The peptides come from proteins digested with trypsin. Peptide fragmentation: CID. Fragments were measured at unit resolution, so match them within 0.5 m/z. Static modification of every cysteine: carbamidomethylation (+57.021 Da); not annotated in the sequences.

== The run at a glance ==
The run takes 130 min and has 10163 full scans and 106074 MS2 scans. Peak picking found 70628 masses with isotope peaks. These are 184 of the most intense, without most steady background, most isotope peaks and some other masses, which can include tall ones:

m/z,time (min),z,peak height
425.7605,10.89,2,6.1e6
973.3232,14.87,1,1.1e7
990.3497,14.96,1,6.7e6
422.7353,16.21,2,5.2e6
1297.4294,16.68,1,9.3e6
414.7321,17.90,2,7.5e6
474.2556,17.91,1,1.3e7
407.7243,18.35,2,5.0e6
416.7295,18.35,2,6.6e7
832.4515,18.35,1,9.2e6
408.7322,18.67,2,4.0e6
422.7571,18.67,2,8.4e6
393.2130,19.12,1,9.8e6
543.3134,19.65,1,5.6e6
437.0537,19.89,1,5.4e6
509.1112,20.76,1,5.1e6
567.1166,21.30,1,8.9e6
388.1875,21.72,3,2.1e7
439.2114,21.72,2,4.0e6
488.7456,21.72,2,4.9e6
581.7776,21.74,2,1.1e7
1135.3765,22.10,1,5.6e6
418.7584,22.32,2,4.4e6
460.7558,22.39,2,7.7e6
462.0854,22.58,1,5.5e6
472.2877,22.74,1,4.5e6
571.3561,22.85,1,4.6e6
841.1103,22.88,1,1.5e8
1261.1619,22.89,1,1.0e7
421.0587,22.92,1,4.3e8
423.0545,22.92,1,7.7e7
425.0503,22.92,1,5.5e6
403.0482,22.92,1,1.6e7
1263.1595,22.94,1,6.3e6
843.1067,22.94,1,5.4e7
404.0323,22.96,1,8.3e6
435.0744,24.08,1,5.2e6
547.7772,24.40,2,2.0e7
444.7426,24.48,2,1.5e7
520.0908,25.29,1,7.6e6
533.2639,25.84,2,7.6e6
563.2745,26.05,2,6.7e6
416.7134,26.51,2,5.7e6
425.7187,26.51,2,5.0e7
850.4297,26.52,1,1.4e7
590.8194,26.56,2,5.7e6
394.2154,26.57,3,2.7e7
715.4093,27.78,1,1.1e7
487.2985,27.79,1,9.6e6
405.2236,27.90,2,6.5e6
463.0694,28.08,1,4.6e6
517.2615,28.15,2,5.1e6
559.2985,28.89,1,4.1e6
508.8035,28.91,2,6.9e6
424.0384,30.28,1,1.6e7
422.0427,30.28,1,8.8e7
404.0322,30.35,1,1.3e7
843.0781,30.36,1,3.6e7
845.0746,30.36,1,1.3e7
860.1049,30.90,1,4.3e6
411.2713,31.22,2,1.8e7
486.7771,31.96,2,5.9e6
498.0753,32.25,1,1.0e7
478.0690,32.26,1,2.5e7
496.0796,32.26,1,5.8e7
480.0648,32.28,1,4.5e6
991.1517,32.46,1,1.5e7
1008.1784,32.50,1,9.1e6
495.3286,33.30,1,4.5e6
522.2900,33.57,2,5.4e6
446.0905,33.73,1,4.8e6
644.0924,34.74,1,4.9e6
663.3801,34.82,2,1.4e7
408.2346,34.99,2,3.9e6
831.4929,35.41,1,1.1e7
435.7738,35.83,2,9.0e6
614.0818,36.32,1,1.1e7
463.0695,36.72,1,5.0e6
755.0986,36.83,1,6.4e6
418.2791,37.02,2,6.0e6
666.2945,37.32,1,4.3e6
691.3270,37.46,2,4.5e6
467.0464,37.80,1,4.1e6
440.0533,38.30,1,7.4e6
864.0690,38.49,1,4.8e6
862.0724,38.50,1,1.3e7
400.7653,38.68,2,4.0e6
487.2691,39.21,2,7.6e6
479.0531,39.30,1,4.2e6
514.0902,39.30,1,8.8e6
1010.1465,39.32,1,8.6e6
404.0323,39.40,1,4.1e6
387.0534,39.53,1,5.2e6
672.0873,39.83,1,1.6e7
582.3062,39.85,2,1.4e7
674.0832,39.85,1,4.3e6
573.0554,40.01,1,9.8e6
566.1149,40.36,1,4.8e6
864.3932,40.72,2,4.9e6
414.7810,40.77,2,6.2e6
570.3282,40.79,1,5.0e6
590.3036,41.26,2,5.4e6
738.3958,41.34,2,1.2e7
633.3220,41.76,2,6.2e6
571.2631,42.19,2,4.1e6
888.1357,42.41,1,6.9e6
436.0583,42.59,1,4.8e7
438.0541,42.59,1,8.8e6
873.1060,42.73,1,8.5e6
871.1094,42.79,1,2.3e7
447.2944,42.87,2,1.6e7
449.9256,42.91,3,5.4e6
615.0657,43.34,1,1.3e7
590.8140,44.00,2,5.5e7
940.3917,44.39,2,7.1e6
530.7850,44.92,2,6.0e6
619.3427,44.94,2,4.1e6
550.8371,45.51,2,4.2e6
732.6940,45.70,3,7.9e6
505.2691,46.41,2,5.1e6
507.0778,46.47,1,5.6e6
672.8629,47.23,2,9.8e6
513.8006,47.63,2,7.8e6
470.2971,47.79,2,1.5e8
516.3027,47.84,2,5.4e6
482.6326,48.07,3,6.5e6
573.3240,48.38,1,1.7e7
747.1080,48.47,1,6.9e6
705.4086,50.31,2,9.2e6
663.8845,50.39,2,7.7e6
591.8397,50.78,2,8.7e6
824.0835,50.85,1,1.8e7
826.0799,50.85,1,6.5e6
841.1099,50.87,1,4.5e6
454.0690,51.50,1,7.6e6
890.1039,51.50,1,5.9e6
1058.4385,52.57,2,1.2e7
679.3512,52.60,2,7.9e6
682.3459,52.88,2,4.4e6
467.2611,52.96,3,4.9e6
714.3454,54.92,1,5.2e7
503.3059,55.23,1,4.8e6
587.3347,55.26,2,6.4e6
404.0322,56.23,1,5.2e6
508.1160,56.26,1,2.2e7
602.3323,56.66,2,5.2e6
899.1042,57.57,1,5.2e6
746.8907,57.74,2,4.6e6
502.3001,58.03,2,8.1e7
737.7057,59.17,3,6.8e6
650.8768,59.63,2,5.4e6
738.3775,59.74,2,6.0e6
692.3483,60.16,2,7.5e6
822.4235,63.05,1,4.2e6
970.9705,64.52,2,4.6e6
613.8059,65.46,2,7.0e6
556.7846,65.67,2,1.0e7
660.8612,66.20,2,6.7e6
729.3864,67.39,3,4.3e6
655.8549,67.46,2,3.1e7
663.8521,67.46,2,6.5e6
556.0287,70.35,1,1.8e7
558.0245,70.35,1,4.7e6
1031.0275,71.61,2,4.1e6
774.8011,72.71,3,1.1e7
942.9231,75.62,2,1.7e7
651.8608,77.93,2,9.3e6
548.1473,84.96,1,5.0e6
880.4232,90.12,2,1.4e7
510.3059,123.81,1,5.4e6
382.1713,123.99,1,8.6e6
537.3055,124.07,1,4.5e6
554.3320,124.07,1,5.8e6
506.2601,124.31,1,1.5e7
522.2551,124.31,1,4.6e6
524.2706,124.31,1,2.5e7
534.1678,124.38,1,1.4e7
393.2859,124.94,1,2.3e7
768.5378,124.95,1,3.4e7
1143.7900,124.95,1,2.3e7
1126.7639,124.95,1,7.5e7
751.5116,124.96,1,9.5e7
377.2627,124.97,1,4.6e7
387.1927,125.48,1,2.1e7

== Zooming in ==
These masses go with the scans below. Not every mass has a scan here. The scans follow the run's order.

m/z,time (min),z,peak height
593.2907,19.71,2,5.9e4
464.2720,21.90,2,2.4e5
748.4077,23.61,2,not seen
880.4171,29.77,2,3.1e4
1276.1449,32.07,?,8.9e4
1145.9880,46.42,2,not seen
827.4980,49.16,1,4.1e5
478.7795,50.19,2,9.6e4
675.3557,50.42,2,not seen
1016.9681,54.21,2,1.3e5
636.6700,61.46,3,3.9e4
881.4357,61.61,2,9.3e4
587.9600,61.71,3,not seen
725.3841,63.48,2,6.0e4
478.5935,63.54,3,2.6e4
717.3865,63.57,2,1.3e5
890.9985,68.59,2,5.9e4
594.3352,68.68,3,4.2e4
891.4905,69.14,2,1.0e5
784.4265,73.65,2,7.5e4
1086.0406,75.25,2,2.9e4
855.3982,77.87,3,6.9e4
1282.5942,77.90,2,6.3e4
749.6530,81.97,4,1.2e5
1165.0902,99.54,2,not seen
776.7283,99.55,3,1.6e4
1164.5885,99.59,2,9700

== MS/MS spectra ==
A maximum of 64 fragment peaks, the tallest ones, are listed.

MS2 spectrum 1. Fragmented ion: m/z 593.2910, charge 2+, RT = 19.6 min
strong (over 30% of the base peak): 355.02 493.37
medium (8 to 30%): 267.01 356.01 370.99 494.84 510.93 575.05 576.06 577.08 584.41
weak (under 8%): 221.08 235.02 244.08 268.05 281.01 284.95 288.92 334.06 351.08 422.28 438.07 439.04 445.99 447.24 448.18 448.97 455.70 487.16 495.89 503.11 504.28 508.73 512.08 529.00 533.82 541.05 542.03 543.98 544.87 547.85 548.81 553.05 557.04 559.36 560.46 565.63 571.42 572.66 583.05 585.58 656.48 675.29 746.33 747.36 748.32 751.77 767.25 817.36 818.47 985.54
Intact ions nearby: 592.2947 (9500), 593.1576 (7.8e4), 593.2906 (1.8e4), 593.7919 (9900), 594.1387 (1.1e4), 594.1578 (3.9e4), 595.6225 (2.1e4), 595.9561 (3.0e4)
Identified fragments:
| m/z | ion |
|---|---|
| 560.46 | y6 |
| 675.29 | y7 |
| 746.33 | y8 |
| 817.36 | y9 |
| 493.37 | y11^2 |
| 529.00 | y12^2 |
| 510.93 | b6 |
| 351.08 | b4-18 |
| 422.28 | b5-18 |
| 584.41 | prec-18^2 |
| 512.08 | b6 13C |
| 747.36 | y8 13C |
| 818.47 | y9 13C |
Hits:
* EAPAAADASSAPK	secure, 99%

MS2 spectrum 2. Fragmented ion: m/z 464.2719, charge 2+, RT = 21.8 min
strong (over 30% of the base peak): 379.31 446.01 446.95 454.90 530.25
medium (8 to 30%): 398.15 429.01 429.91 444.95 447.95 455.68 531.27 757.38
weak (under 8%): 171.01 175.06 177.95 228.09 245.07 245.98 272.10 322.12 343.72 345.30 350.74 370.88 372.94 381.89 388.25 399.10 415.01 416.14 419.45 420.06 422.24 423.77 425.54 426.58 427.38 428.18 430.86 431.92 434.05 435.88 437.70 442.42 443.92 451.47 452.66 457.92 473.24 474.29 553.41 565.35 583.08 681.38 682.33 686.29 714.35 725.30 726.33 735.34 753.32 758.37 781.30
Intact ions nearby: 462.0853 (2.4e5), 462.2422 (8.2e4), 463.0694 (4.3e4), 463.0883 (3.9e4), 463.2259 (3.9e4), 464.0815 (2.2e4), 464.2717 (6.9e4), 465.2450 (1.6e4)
Identified fragments:
| m/z | ion |
|---|---|
| 175.06 | y1 |
| 473.24 | y5 |
| 530.25 | y6 |
| 398.15 | b5 |
| 682.33 | b9 |
| 565.35 | b8-18 |
| 735.34 | b10-18 |
| 454.90 | prec-18^2 |
| 399.10 | b5 13C |
| 474.29 | y5 13C |
| 531.27 | y6 13C |
Hits:
* VGAAVGAGVAR	probable, 95%

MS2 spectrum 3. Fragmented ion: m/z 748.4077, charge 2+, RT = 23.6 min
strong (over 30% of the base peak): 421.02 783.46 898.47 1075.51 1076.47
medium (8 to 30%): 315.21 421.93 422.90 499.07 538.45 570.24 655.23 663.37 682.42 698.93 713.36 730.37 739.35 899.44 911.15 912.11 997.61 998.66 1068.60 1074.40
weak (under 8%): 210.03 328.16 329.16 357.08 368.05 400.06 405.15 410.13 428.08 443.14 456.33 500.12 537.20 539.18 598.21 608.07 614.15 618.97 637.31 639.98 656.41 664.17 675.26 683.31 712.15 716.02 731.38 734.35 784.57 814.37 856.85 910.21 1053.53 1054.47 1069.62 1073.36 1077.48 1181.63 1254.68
Identified fragments:
| m/z | ion |
|---|---|
| 614.15 | y6 |
| 713.36 | y7 |
| 1068.60 | y12 |
| 570.24 | b5 |
| 783.46 | b8 |
| 410.13 | b3-18 |
| 997.61 | y11 or b10 |
| 739.35 | prec-18^2 |
| 1069.62 | y12 13C |
Hits:
* RRDAAAAAVDGAVPR	secure, 99%

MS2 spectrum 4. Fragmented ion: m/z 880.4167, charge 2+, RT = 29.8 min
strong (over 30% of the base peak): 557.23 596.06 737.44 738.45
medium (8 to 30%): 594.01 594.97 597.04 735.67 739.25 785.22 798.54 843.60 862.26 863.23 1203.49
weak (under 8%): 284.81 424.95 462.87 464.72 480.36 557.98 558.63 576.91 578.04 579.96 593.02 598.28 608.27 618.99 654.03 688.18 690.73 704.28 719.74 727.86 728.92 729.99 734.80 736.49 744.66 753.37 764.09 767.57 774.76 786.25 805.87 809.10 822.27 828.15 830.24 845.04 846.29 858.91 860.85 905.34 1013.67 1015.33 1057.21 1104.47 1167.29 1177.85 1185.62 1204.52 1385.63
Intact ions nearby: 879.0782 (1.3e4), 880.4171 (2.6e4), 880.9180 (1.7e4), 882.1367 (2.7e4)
Identified fragments:
| m/z | ion |
|---|---|
| 557.23 | y6 |
| 798.54 | y9 |
| 1385.63 | y16 |
| 905.34 | b10 |
| 1104.47 | b13 |
| 1203.49 | b14 |
| 1015.33 | b12-18 |
| 1185.62 | b14-18 |
| 1204.52 | b14 13C |
Hits:
* VM[Oxidation]GAAADASDGAAVPANAGK	probable, 90%

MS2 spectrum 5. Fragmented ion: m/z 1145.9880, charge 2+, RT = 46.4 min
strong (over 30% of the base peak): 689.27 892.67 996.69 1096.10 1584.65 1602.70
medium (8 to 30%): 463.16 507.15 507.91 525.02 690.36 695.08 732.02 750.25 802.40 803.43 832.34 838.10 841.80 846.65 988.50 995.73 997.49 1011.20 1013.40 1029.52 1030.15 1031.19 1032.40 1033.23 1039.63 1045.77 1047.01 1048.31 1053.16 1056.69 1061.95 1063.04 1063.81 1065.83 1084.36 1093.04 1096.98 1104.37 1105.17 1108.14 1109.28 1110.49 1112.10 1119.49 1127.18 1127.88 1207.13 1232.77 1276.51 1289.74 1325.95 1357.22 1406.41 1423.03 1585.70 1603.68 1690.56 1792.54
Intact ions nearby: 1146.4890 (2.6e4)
Identified fragments:
| m/z | ion |
|---|---|
| 463.16 | y4 |
| 689.27 | y6 |
| 802.40 | y7 |
| 1602.70 | b17 |
| 1584.65 | b17-18 |
| 988.50 | y9 or b11 |
| 690.36 | y6 13C |
| 1585.70 | b17-18 13C |
| 1603.68 | b17 13C |
Hits:
* SLAATAADGDDEEGDALPEGACR	uncertain, 60%

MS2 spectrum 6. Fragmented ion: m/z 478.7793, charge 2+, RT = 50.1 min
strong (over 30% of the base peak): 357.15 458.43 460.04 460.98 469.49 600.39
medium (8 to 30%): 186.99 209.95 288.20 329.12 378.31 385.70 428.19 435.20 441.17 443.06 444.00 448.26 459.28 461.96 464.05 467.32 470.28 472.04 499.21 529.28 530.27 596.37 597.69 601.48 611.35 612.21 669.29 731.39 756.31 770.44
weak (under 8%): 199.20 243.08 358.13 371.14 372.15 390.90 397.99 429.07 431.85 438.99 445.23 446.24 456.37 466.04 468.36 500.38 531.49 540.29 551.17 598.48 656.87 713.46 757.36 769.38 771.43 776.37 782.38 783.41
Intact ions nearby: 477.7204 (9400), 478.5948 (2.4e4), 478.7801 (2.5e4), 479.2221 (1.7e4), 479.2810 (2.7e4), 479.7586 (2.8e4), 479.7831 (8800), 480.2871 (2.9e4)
Identified fragments:
| m/z | ion |
|---|---|
| 288.20 | y2 |
| 458.43 | y4 |
| 529.28 | y5 |
| 600.39 | y6 |
| 713.46 | y7 |
| 770.44 | y8 |
| 385.70 | y8^2 |
| 186.99 | b2 |
| 357.15 | b4 |
| 428.19 | b5 |
| 499.21 | b6 |
| 669.29 | b8 |
| 782.38 | b9 |
| 329.12 | a4 |
| 469.49 | prec-18^2 |
| 358.13 | b4 13C |
| 429.07 | b5 13C |
| 459.28 | y4 13C |
| 500.38 | b6 13C |
| 601.48 | y6 13C |
| 771.43 | y8 13C |
Hits:
* DAGIAAGLIR	secure, 99%

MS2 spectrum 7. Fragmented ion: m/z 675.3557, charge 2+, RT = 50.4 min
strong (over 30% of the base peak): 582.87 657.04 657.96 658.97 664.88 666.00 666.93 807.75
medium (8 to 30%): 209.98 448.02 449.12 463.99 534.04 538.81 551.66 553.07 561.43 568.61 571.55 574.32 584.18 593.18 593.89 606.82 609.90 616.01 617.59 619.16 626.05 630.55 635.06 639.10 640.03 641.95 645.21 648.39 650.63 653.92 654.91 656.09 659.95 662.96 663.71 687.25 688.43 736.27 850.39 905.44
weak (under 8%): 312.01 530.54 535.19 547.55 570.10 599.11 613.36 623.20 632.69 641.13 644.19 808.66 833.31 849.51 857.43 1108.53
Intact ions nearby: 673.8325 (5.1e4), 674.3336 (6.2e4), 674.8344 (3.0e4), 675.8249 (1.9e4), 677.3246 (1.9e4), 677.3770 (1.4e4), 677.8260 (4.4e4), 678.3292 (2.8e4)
Identified fragments: none
Hits: no reliable match

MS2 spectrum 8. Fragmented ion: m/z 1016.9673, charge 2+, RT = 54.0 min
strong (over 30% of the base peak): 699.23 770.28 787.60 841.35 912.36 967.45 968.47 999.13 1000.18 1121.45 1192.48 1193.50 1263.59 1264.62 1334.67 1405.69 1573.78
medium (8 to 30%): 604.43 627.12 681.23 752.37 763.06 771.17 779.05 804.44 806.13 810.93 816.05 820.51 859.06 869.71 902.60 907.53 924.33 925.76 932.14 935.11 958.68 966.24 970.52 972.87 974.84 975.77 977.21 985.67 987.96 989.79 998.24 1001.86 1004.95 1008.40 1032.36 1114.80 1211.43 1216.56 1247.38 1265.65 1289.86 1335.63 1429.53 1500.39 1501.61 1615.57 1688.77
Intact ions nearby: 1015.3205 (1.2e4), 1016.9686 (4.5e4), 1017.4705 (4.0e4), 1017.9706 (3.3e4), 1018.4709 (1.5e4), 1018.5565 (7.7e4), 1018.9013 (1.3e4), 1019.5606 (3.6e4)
Identified fragments:
| m/z | ion |
|---|---|
| 804.44 | y8 |
| 1121.45 | y11 |
| 1192.48 | y12 |
| 1263.59 | y13 |
| 1334.67 | y14 |
| 1405.69 | y15 |
| 1573.78 | y17 |
| 787.60 | y17^2 |
| 1688.77 | y18 |
| 699.23 | b8 |
| 770.28 | b9 |
| 841.35 | b10 |
| 912.36 | b11 |
| 1429.53 | b16 |
| 1615.57 | b18 |
| 681.23 | b8-18 |
| 752.37 | b9-18 |
| 1211.43 | b14-18 |
| 771.17 | b9 13C |
| 1193.50 | y12 13C |
| 1264.62 | y13 13C |
| 1335.63 | y14 13C |
Hits:
* DASADPAAAAADTTSLADAEAK	secure, 99%

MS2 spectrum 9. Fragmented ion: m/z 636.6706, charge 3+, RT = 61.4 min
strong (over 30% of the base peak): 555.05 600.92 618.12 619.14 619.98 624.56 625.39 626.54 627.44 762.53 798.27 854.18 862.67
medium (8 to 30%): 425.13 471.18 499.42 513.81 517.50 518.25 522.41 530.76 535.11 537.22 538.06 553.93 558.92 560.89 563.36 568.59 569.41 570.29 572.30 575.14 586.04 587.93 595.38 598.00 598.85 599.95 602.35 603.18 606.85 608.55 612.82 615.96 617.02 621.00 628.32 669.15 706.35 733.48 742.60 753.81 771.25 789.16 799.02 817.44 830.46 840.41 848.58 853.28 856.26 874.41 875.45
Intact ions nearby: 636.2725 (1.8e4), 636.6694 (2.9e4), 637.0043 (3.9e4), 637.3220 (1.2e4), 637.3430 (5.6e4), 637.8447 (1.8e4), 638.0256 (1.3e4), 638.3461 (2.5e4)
Identified fragments:
| m/z | ion |
|---|---|
| 425.13 | y4 |
| 572.30 | y5 |
| 874.41 | y8 |
| 762.53 | y14^2 |
| 798.27 | y15^2 |
| 862.67 | y16^2 |
| 618.12 | b12^2 |
| 669.15 | b13^2 |
| 742.60 | b14^2 |
| 848.58 | b16^2 |
Hits:
* ALEALNTHLASNTFLVGH	secure, 99%

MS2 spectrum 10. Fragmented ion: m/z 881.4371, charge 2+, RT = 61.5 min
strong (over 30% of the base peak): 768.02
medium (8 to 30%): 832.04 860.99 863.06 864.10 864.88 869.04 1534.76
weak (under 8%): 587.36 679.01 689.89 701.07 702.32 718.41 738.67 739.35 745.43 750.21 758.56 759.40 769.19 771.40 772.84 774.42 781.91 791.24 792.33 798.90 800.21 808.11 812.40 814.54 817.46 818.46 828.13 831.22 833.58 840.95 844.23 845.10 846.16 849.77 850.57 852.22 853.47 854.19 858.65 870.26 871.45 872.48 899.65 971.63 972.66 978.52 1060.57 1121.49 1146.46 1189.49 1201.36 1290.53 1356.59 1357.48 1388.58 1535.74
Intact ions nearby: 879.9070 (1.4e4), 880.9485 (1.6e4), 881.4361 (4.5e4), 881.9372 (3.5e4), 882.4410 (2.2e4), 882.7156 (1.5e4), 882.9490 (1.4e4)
Identified fragments:
| m/z | ion |
|---|---|
| 745.43 | y6 |
| 1060.57 | y9 |
| 1189.49 | y10 |
| 1290.53 | y11 |
| 1534.76 | y13 |
| 768.02 | y13^2 |
| 832.04 | y14^2 |
| 702.32 | b6 |
| 1146.46 | b10 |
| 1388.58 | b12 |
| 771.40 | b7-18 |
| 1535.74 | y13 13C |
Hits:
* VQPFTESDLEELQAR	secure, 99%

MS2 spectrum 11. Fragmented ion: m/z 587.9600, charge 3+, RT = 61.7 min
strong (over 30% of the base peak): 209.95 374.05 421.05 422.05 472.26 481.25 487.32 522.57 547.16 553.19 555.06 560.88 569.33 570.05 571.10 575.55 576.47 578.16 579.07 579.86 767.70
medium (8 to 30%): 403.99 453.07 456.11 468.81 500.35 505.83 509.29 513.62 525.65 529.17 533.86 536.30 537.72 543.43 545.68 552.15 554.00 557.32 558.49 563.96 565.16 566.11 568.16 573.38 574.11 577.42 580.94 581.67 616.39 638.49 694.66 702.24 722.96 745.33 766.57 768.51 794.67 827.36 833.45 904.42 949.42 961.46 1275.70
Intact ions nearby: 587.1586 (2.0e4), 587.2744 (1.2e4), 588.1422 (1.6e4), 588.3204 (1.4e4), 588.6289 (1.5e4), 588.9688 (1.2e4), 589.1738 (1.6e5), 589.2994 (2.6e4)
The same neutral mass as scan 10, at another charge and at about the same time. Recurring here: that scan's b6, y6 and y13^2.
Identified fragments:
| m/z | ion |
|---|---|
| 374.05 | y3 |
| 487.32 | y4 |
| 616.39 | y5 |
| 745.33 | y6 |
| 767.70 | y13^2 |
| 472.26 | b4 |
| 573.38 | b5 |
| 702.24 | b6 |
| 904.42 | b8 |
| 453.07 | b8^2 |
| 509.29 | b9^2 |
| 574.11 | b10^2 |
| 1275.70 | b11 |
| 638.49 | b11^2 |
| 794.67 | b14^2 |
| 500.35 | b9-18^2 |
Hits:
* VQPFTESDLEELQAR	secure, 99%

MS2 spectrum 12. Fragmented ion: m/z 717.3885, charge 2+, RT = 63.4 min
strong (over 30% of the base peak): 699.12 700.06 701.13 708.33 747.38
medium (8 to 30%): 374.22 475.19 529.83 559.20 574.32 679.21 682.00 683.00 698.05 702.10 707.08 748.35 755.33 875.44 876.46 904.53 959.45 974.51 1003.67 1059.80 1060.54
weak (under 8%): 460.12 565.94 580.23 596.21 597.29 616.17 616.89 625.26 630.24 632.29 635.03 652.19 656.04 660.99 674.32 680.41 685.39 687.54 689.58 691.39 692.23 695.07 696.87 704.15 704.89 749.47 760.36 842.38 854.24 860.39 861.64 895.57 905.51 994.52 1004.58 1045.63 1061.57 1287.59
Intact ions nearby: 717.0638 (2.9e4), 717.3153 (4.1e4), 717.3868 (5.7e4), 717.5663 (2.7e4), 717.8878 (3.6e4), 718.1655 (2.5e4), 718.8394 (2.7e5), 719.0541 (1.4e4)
Identified fragments:
| m/z | ion |
|---|---|
| 374.22 | y3 |
| 475.19 | y4 |
| 574.32 | y5 |
| 760.36 | y7 |
| 875.44 | y8 |
| 974.51 | y9 |
| 1045.63 | y10 |
| 632.29 | y12^2 |
| 460.12 | b5 |
| 559.20 | b6 |
| 674.32 | b7 |
| 860.39 | b9 |
| 959.45 | b10 |
| 1060.54 | b11 |
| 1287.59 | b13 |
| 842.38 | b9-18 |
| 708.33 | prec-18^2 |
| 876.46 | y8 13C |
| 1061.57 | b11 13C |
Hits:
* GISMAVDSVVTNLK	secure, 99%

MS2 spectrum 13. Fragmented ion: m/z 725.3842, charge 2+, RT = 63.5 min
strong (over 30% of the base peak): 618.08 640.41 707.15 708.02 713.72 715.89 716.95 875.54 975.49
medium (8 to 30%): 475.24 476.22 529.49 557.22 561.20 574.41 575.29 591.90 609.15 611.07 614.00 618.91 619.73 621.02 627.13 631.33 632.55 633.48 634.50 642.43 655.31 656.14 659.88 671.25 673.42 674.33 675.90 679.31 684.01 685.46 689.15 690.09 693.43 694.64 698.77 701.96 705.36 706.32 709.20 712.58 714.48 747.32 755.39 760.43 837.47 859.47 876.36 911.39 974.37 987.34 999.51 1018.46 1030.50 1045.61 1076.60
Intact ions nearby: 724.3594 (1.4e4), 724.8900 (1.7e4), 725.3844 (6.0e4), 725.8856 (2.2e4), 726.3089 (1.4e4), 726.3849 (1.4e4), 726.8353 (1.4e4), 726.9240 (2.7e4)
Relative to scan 12, the neutral mass is about 15.99 Da heavier. Shared peaks include scan 12's y4, y5, y7, y8 and y10. Shifted by that mass, divided by the ion's charge: scan 12's b5 to 476.22, b6 to 575.29, b10 to 975.49, b11 to 1076.60, y12^2 to 640.41.
Identified fragments:
| m/z | ion |
|---|---|
| 475.24 | y4 |
| 574.41 | y5 |
| 673.42 | y6 |
| 760.43 | y7 |
| 875.54 | y8 |
| 1045.61 | y10 |
| 640.41 | y12^2 |
| 476.22 | b5 |
| 575.29 | b6 |
| 975.49 | b10 |
| 1076.60 | b11 |
| 715.89 | prec-18^2 |
Hits:
* GISM[Oxidation]AVDSVVTNLK	secure, 99%

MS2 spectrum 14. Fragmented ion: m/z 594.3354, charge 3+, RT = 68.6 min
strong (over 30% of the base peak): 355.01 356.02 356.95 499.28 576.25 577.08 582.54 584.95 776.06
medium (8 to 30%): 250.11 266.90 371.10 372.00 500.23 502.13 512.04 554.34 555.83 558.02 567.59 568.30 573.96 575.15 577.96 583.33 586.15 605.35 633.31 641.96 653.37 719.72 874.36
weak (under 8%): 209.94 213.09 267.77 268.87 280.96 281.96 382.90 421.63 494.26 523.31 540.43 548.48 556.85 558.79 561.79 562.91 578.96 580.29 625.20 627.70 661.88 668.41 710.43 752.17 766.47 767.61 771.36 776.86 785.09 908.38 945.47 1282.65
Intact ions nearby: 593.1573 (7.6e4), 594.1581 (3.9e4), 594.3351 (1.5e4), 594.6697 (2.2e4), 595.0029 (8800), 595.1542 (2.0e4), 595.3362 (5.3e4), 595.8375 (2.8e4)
Identified fragments:
| m/z | ion |
|---|---|
| 499.28 | y5 |
| 250.11 | y5^2 |
| 771.36 | y8 |
| 421.63 | y9^2 |
| 785.09 | y16^2 |
| 213.09 | b2 |
| 554.34 | b5 |
| 653.37 | b6 |
| 767.61 | b7 |
| 562.91 | b11^2 |
| 1282.65 | b13 |
| 641.96 | b13^2 |
| 555.83 | y12-18^2 |
| 605.35 | y13-18^2 |
| 661.88 | y14-18^2 |
| 582.54 | b12-18^2 |
| 766.47 | b16-18^2 |
| 633.31 | b13-18^2 or b13-17^2 |
| 500.23 | y5 13C |
Hits:
* VLLDIVNATANGTPGLGR	favoured, 70%
* VLLDIVNASANATPGLGR	outside chance, 20%
More than one peptide fits the precursor and some of the fragments.

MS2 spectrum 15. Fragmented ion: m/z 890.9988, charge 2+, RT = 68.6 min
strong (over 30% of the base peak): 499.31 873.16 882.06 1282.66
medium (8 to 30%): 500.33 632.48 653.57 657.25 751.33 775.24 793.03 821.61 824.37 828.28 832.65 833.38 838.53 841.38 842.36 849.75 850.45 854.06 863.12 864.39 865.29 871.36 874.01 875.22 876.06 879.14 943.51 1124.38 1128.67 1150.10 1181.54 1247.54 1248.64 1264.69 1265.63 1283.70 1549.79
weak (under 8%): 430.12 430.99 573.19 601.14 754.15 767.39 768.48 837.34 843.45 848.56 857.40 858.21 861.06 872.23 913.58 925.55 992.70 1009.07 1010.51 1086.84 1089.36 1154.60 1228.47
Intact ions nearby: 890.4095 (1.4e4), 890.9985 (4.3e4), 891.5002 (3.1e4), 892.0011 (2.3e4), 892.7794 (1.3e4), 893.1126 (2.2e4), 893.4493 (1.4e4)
Identified fragments:
| m/z | ion |
|---|---|
| 499.31 | y5 |
| 657.25 | y7 |
| 842.36 | y9 |
| 943.51 | y10 |
| 1128.67 | y12 |
| 841.38 | y17^2 |
| 653.57 | b6 |
| 767.39 | b7 |
| 838.53 | b8 |
| 1010.51 | b10 |
| 1124.38 | b11 |
| 1181.54 | b12 |
| 1282.66 | b13 |
| 1549.79 | b16 |
| 824.37 | y9-18 |
| 925.55 | y10-18 |
| 821.61 | b8-17 |
| 992.70 | b10-18 |
| 1264.69 | b13-18 |
| 882.06 | prec-18^2 |
| 500.33 | y5 13C |
| 843.45 | y9 13C |
| 1283.70 | b13 13C |
Hits:
* VLLDIVNATANGTPGLGR	secure, 99%

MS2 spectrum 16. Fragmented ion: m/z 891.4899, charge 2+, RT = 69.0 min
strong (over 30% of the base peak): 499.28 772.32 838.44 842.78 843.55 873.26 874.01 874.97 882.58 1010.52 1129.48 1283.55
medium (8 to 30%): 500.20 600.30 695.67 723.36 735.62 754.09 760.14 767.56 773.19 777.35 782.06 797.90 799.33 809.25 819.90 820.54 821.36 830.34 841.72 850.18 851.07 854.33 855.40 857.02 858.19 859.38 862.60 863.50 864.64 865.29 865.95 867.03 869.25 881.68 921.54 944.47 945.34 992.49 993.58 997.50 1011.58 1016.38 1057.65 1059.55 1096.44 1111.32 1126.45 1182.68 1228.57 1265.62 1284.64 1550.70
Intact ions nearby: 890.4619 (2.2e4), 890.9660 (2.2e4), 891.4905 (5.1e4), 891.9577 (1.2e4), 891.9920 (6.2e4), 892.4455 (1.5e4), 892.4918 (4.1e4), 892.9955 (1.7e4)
Against scan 15, this peptide measures about 0.98 Da heavier. Recurring here: that scan's b7, b8, b10 and y5.
Identified fragments:
| m/z | ion |
|---|---|
| 499.28 | y5 |
| 600.30 | y6 |
| 772.32 | y8 |
| 843.55 | y9 |
| 944.47 | y10 |
| 1129.48 | y12 |
| 1228.57 | y13 |
| 767.56 | b7 |
| 838.44 | b8 |
| 1010.52 | b10 |
| 1182.68 | b12 |
| 1283.55 | b13 |
| 1550.70 | b16 |
| 997.50 | y11-18 |
| 821.36 | b8-17 |
| 921.54 | b9-18 |
| 992.49 | b10-18 |
| 993.58 | b10-17 |
| 1265.62 | b13-18 |
| 882.58 | prec-18^2 |
| 500.20 | y5 13C |
| 773.19 | y8 13C |
| 945.34 | y10 13C |
| 1011.58 | b10 13C |
| 1284.64 | b13 13C |
Hits:
* VLLDIVNATAN[Deamidated]GTPGLGR	probable, 95%

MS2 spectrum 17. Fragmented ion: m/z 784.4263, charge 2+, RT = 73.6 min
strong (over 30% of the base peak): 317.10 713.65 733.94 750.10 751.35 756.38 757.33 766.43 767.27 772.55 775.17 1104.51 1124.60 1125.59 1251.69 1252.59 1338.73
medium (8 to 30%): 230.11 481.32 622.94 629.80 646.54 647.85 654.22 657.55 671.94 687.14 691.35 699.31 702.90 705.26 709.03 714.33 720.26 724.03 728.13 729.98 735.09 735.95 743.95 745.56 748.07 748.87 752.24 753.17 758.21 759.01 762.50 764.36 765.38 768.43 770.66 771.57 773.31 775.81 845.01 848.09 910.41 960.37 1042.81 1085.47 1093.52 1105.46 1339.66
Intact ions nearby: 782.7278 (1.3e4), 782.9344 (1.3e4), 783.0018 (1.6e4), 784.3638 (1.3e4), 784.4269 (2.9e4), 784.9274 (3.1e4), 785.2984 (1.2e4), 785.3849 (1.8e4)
Identified fragments:
| m/z | ion |
|---|---|
| 317.10 | y3 |
| 1124.60 | y10 |
| 699.31 | y13^2 |
| 756.38 | y14^2 |
| 654.22 | b7 |
| 1104.51 | b11 |
| 1251.69 | b12 |
| 1338.73 | b13 |
| 230.11 | y2 or a3 |
| 775.17 | prec-18^2 |
| 1105.46 | b11 13C |
| 1125.59 | y10 13C |
| 1252.59 | b12 13C |
| 1339.66 | b13 13C |
Hits:
* GISSVPIHLSIFSPN	secure, 98%

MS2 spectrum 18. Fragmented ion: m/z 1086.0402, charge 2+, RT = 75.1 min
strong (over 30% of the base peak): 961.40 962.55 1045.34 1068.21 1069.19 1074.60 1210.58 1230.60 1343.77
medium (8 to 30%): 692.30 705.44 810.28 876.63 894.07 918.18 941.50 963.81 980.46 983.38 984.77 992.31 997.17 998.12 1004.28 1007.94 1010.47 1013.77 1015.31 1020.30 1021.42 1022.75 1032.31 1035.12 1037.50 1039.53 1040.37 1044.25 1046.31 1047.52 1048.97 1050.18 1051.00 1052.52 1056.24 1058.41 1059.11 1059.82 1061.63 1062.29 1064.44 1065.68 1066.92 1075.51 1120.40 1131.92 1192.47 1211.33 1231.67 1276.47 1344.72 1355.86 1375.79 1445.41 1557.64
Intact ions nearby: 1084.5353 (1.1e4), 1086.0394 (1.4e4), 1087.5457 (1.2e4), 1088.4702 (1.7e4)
Identified fragments:
| m/z | ion |
|---|---|
| 692.30 | y6 |
| 961.40 | y9 |
| 1074.60 | y10 |
| 1230.60 | y12 |
| 1343.77 | y13 |
| 941.50 | b8 |
| 1210.58 | b11 |
| 810.28 | b7-18 |
| 980.46 | b9-18 |
| 1192.47 | b11-18 |
| 962.55 | y9 13C |
| 1075.51 | y10 13C |
| 1231.67 | y12 13C |
| 1344.72 | y13 13C |
Hits:
* ETGYYDVLGVIPTASESEIK	probable, 90%

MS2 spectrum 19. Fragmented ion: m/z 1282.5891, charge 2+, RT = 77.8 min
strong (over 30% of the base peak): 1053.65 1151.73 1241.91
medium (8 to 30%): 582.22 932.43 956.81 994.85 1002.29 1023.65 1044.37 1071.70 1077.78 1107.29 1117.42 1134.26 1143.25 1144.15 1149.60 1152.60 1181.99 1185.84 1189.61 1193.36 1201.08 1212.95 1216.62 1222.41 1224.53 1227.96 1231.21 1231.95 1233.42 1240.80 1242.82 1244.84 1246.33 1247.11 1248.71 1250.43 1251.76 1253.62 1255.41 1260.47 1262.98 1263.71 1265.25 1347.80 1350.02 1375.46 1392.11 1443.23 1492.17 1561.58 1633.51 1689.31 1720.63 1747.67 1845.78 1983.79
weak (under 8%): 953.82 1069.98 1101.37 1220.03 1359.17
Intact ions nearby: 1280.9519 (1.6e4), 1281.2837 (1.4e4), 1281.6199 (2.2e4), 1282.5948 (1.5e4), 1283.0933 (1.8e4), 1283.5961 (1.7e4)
Identified fragments:
| m/z | ion |
|---|---|
| 582.22 | y6 |
| 1117.42 | y11 |
| 1246.33 | y12 |
| 1375.46 | y13 |
| 1845.78 | y18 |
| 1053.65 | y20^2 |
| 1151.73 | y22^2 |
| 932.43 | b8 |
| 1189.61 | b11 |
| 1002.29 | y10 or b9-17 |
Hits:
* DFPVPYVNSAVEEDYSAVGGGYTK	probable, 90%

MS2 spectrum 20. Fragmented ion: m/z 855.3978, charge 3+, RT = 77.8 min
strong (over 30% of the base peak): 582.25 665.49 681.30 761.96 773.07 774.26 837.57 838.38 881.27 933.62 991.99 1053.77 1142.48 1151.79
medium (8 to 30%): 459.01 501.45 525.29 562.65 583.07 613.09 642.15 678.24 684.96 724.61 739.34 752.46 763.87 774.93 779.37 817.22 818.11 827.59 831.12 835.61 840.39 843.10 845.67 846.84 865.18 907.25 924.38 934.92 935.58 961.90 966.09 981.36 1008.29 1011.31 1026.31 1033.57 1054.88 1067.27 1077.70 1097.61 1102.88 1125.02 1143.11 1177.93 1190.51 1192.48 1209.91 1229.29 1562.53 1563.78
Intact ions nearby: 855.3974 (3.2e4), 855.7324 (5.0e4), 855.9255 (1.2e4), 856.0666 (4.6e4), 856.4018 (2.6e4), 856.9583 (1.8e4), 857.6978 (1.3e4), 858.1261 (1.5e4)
Same neutral mass as scan 19, in a different charge state and at about the same time. The peaks in common include scan 19's y6, y20^2 and y22^2.
Identified fragments:
| m/z | ion |
|---|---|
| 525.29 | y5 |
| 582.25 | y6 |
| 681.30 | y7 |
| 752.46 | y8 |
| 817.22 | y16^2 |
| 1053.77 | y20^2 |
| 1102.88 | y21^2 |
| 1151.79 | y22^2 |
| 459.01 | b4 |
| 724.61 | b13^2 |
| 1562.53 | b14 |
| 907.25 | b16^2 |
| 991.99 | b18^2 |
| 1077.70 | b21^2 |
| 1209.91 | b23^2 |
| 933.62 | b17-18^2 |
| 773.07 | b14-18^2 or y15^2 |
| 583.07 | y6 13C |
Hits:
* DFPVPYVNSAVEEDYSAVGGGYTK	probable, 90%

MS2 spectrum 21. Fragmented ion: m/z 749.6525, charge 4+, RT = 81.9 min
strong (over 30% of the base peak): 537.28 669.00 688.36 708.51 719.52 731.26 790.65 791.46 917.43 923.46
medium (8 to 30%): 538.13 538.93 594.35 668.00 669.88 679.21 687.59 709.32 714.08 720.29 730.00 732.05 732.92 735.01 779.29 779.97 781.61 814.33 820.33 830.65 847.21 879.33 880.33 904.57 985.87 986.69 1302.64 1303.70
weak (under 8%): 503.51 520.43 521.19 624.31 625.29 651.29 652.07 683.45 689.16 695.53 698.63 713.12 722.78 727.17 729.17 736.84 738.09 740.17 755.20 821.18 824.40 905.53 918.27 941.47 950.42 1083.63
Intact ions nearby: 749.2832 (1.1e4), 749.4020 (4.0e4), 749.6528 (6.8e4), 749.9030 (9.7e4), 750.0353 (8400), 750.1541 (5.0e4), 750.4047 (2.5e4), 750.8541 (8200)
Identified fragments:
| m/z | ion |
|---|---|
| 941.47 | y8 |
| 1083.63 | y10 |
| 669.00 | y13^2 |
| 719.52 | y14^2 |
| 755.20 | y15^2 |
| 790.65 | y16^2 |
| 847.21 | y17^2 |
| 904.57 | y18^2 |
| 985.87 | y19^2 |
| 695.53 | y20^3 |
| 820.33 | y24^3 |
| 923.46 | y27^3 |
| 537.28 | b5 |
| 624.31 | b6 |
| 824.40 | b8 |
| 1302.64 | b12 |
| 708.51 | b13^2 |
| 779.29 | b15^2 |
| 781.61 | y16-18^2 |
| 735.01 | b14-18^2 |
| 683.45 | a7 |
| 538.13 | b5 13C |
| 1303.70 | b12 13C |
Hits:
* LNPLVSSLSLYDIAATPGVAADVSHINTR with an M+1 precursor	secure, 99%

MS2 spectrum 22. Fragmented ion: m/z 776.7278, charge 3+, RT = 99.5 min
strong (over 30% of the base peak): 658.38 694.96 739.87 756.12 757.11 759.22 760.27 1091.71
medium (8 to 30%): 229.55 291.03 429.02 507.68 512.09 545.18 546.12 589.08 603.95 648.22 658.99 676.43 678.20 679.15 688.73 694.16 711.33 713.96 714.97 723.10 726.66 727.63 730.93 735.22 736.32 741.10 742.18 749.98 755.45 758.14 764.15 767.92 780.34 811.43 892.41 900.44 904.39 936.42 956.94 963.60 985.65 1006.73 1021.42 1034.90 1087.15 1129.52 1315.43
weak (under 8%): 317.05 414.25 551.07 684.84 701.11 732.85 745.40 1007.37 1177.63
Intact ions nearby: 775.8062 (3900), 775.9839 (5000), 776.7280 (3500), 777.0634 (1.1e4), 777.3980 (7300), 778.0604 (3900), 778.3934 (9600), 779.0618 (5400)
Identified fragments:
| m/z | ion |
|---|---|
| 317.05 | y3 |
| 545.18 | y5 |
| 658.38 | y6 |
| 900.44 | y8 |
| 936.42 | y17^2 |
| 1129.52 | b10 |
| 1315.43 | b12 |
| 892.41 | b16^2 |
| 956.94 | b17^2 |
| 1006.73 | b18^2 |
| 1034.90 | b19^2 |
| 1091.71 | b20^2 |
Hits:
* AQAWSDEDLLDALNQLEVGLK	probable, 90%

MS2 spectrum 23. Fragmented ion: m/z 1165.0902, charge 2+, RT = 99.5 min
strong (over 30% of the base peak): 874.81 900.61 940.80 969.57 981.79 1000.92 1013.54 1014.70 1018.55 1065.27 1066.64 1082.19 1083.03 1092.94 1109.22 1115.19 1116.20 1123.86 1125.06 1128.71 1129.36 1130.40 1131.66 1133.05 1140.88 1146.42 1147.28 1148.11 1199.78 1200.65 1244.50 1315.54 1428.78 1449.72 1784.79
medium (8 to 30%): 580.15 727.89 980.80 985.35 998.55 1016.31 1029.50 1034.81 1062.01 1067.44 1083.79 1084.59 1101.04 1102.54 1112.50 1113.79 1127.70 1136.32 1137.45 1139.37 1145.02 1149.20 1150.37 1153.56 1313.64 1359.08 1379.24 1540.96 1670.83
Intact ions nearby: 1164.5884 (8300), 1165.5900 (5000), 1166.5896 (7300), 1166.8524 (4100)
Identified fragments:
| m/z | ion |
|---|---|
| 900.61 | y8 |
| 1013.54 | y9 |
| 1084.59 | y10 |
| 1199.78 | y11 |
| 1540.96 | y14 |
| 1784.79 | y16 |
| 1029.50 | y18^2 |
| 1065.27 | y19^2 |
| 1016.31 | b9 |
| 1244.50 | b11 |
| 1315.54 | b12 |
| 1428.78 | b13 |
| 1670.83 | b15 |
| 998.55 | b9-18 |
| 1112.50 | b10-17 |
| 1129.36 | b10 or y20^2 |
Hits:
* AQAWSDEDLLDALNQLEVGLK with an M+1 precursor	secure, 99%

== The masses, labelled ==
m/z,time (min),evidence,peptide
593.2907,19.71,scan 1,EAPAAADASSAPK
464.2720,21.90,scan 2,VGAAVGAGVAR
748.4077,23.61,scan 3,RRDAAAAAVDGAVPR
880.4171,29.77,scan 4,VM[Oxidation]GAAADASDGAAVPANAGK
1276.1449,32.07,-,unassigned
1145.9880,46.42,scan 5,SLAATAADGDDEEGDALPEGACR (uncertain)
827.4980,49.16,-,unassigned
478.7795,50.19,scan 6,DAGIAAGLIR
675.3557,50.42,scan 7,unassigned
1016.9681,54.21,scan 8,DASADPAAAAADTTSLADAEAK
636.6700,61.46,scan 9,ALEALNTHLASNTFLVGH
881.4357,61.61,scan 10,VQPFTESDLEELQAR
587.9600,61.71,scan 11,VQPFTESDLEELQAR
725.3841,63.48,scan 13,GISM[Oxidation]AVDSVVTNLK
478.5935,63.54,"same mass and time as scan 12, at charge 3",GISMAVDSVVTNLK
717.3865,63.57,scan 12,GISMAVDSVVTNLK
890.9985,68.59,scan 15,VLLDIVNATANGTPGLGR
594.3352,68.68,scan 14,VLLDIVNATANGTPGLGR (uncertain)
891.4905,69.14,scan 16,VLLDIVNATAN[Deamidated]GTPGLGR
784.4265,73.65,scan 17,GISSVPIHLSIFSPN
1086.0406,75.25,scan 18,ETGYYDVLGVIPTASESEIK
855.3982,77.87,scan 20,DFPVPYVNSAVEEDYSAVGGGYTK
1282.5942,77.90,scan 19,DFPVPYVNSAVEEDYSAVGGGYTK
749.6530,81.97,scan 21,LNPLVSSLSLYDIAATPGVAADVSHINTR with an M+1 precursor
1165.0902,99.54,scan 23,AQAWSDEDLLDALNQLEVGLK with an M+1 precursor
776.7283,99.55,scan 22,AQAWSDEDLLDALNQLEVGLK
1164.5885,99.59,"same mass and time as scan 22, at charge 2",AQAWSDEDLLDALNQLEVGLK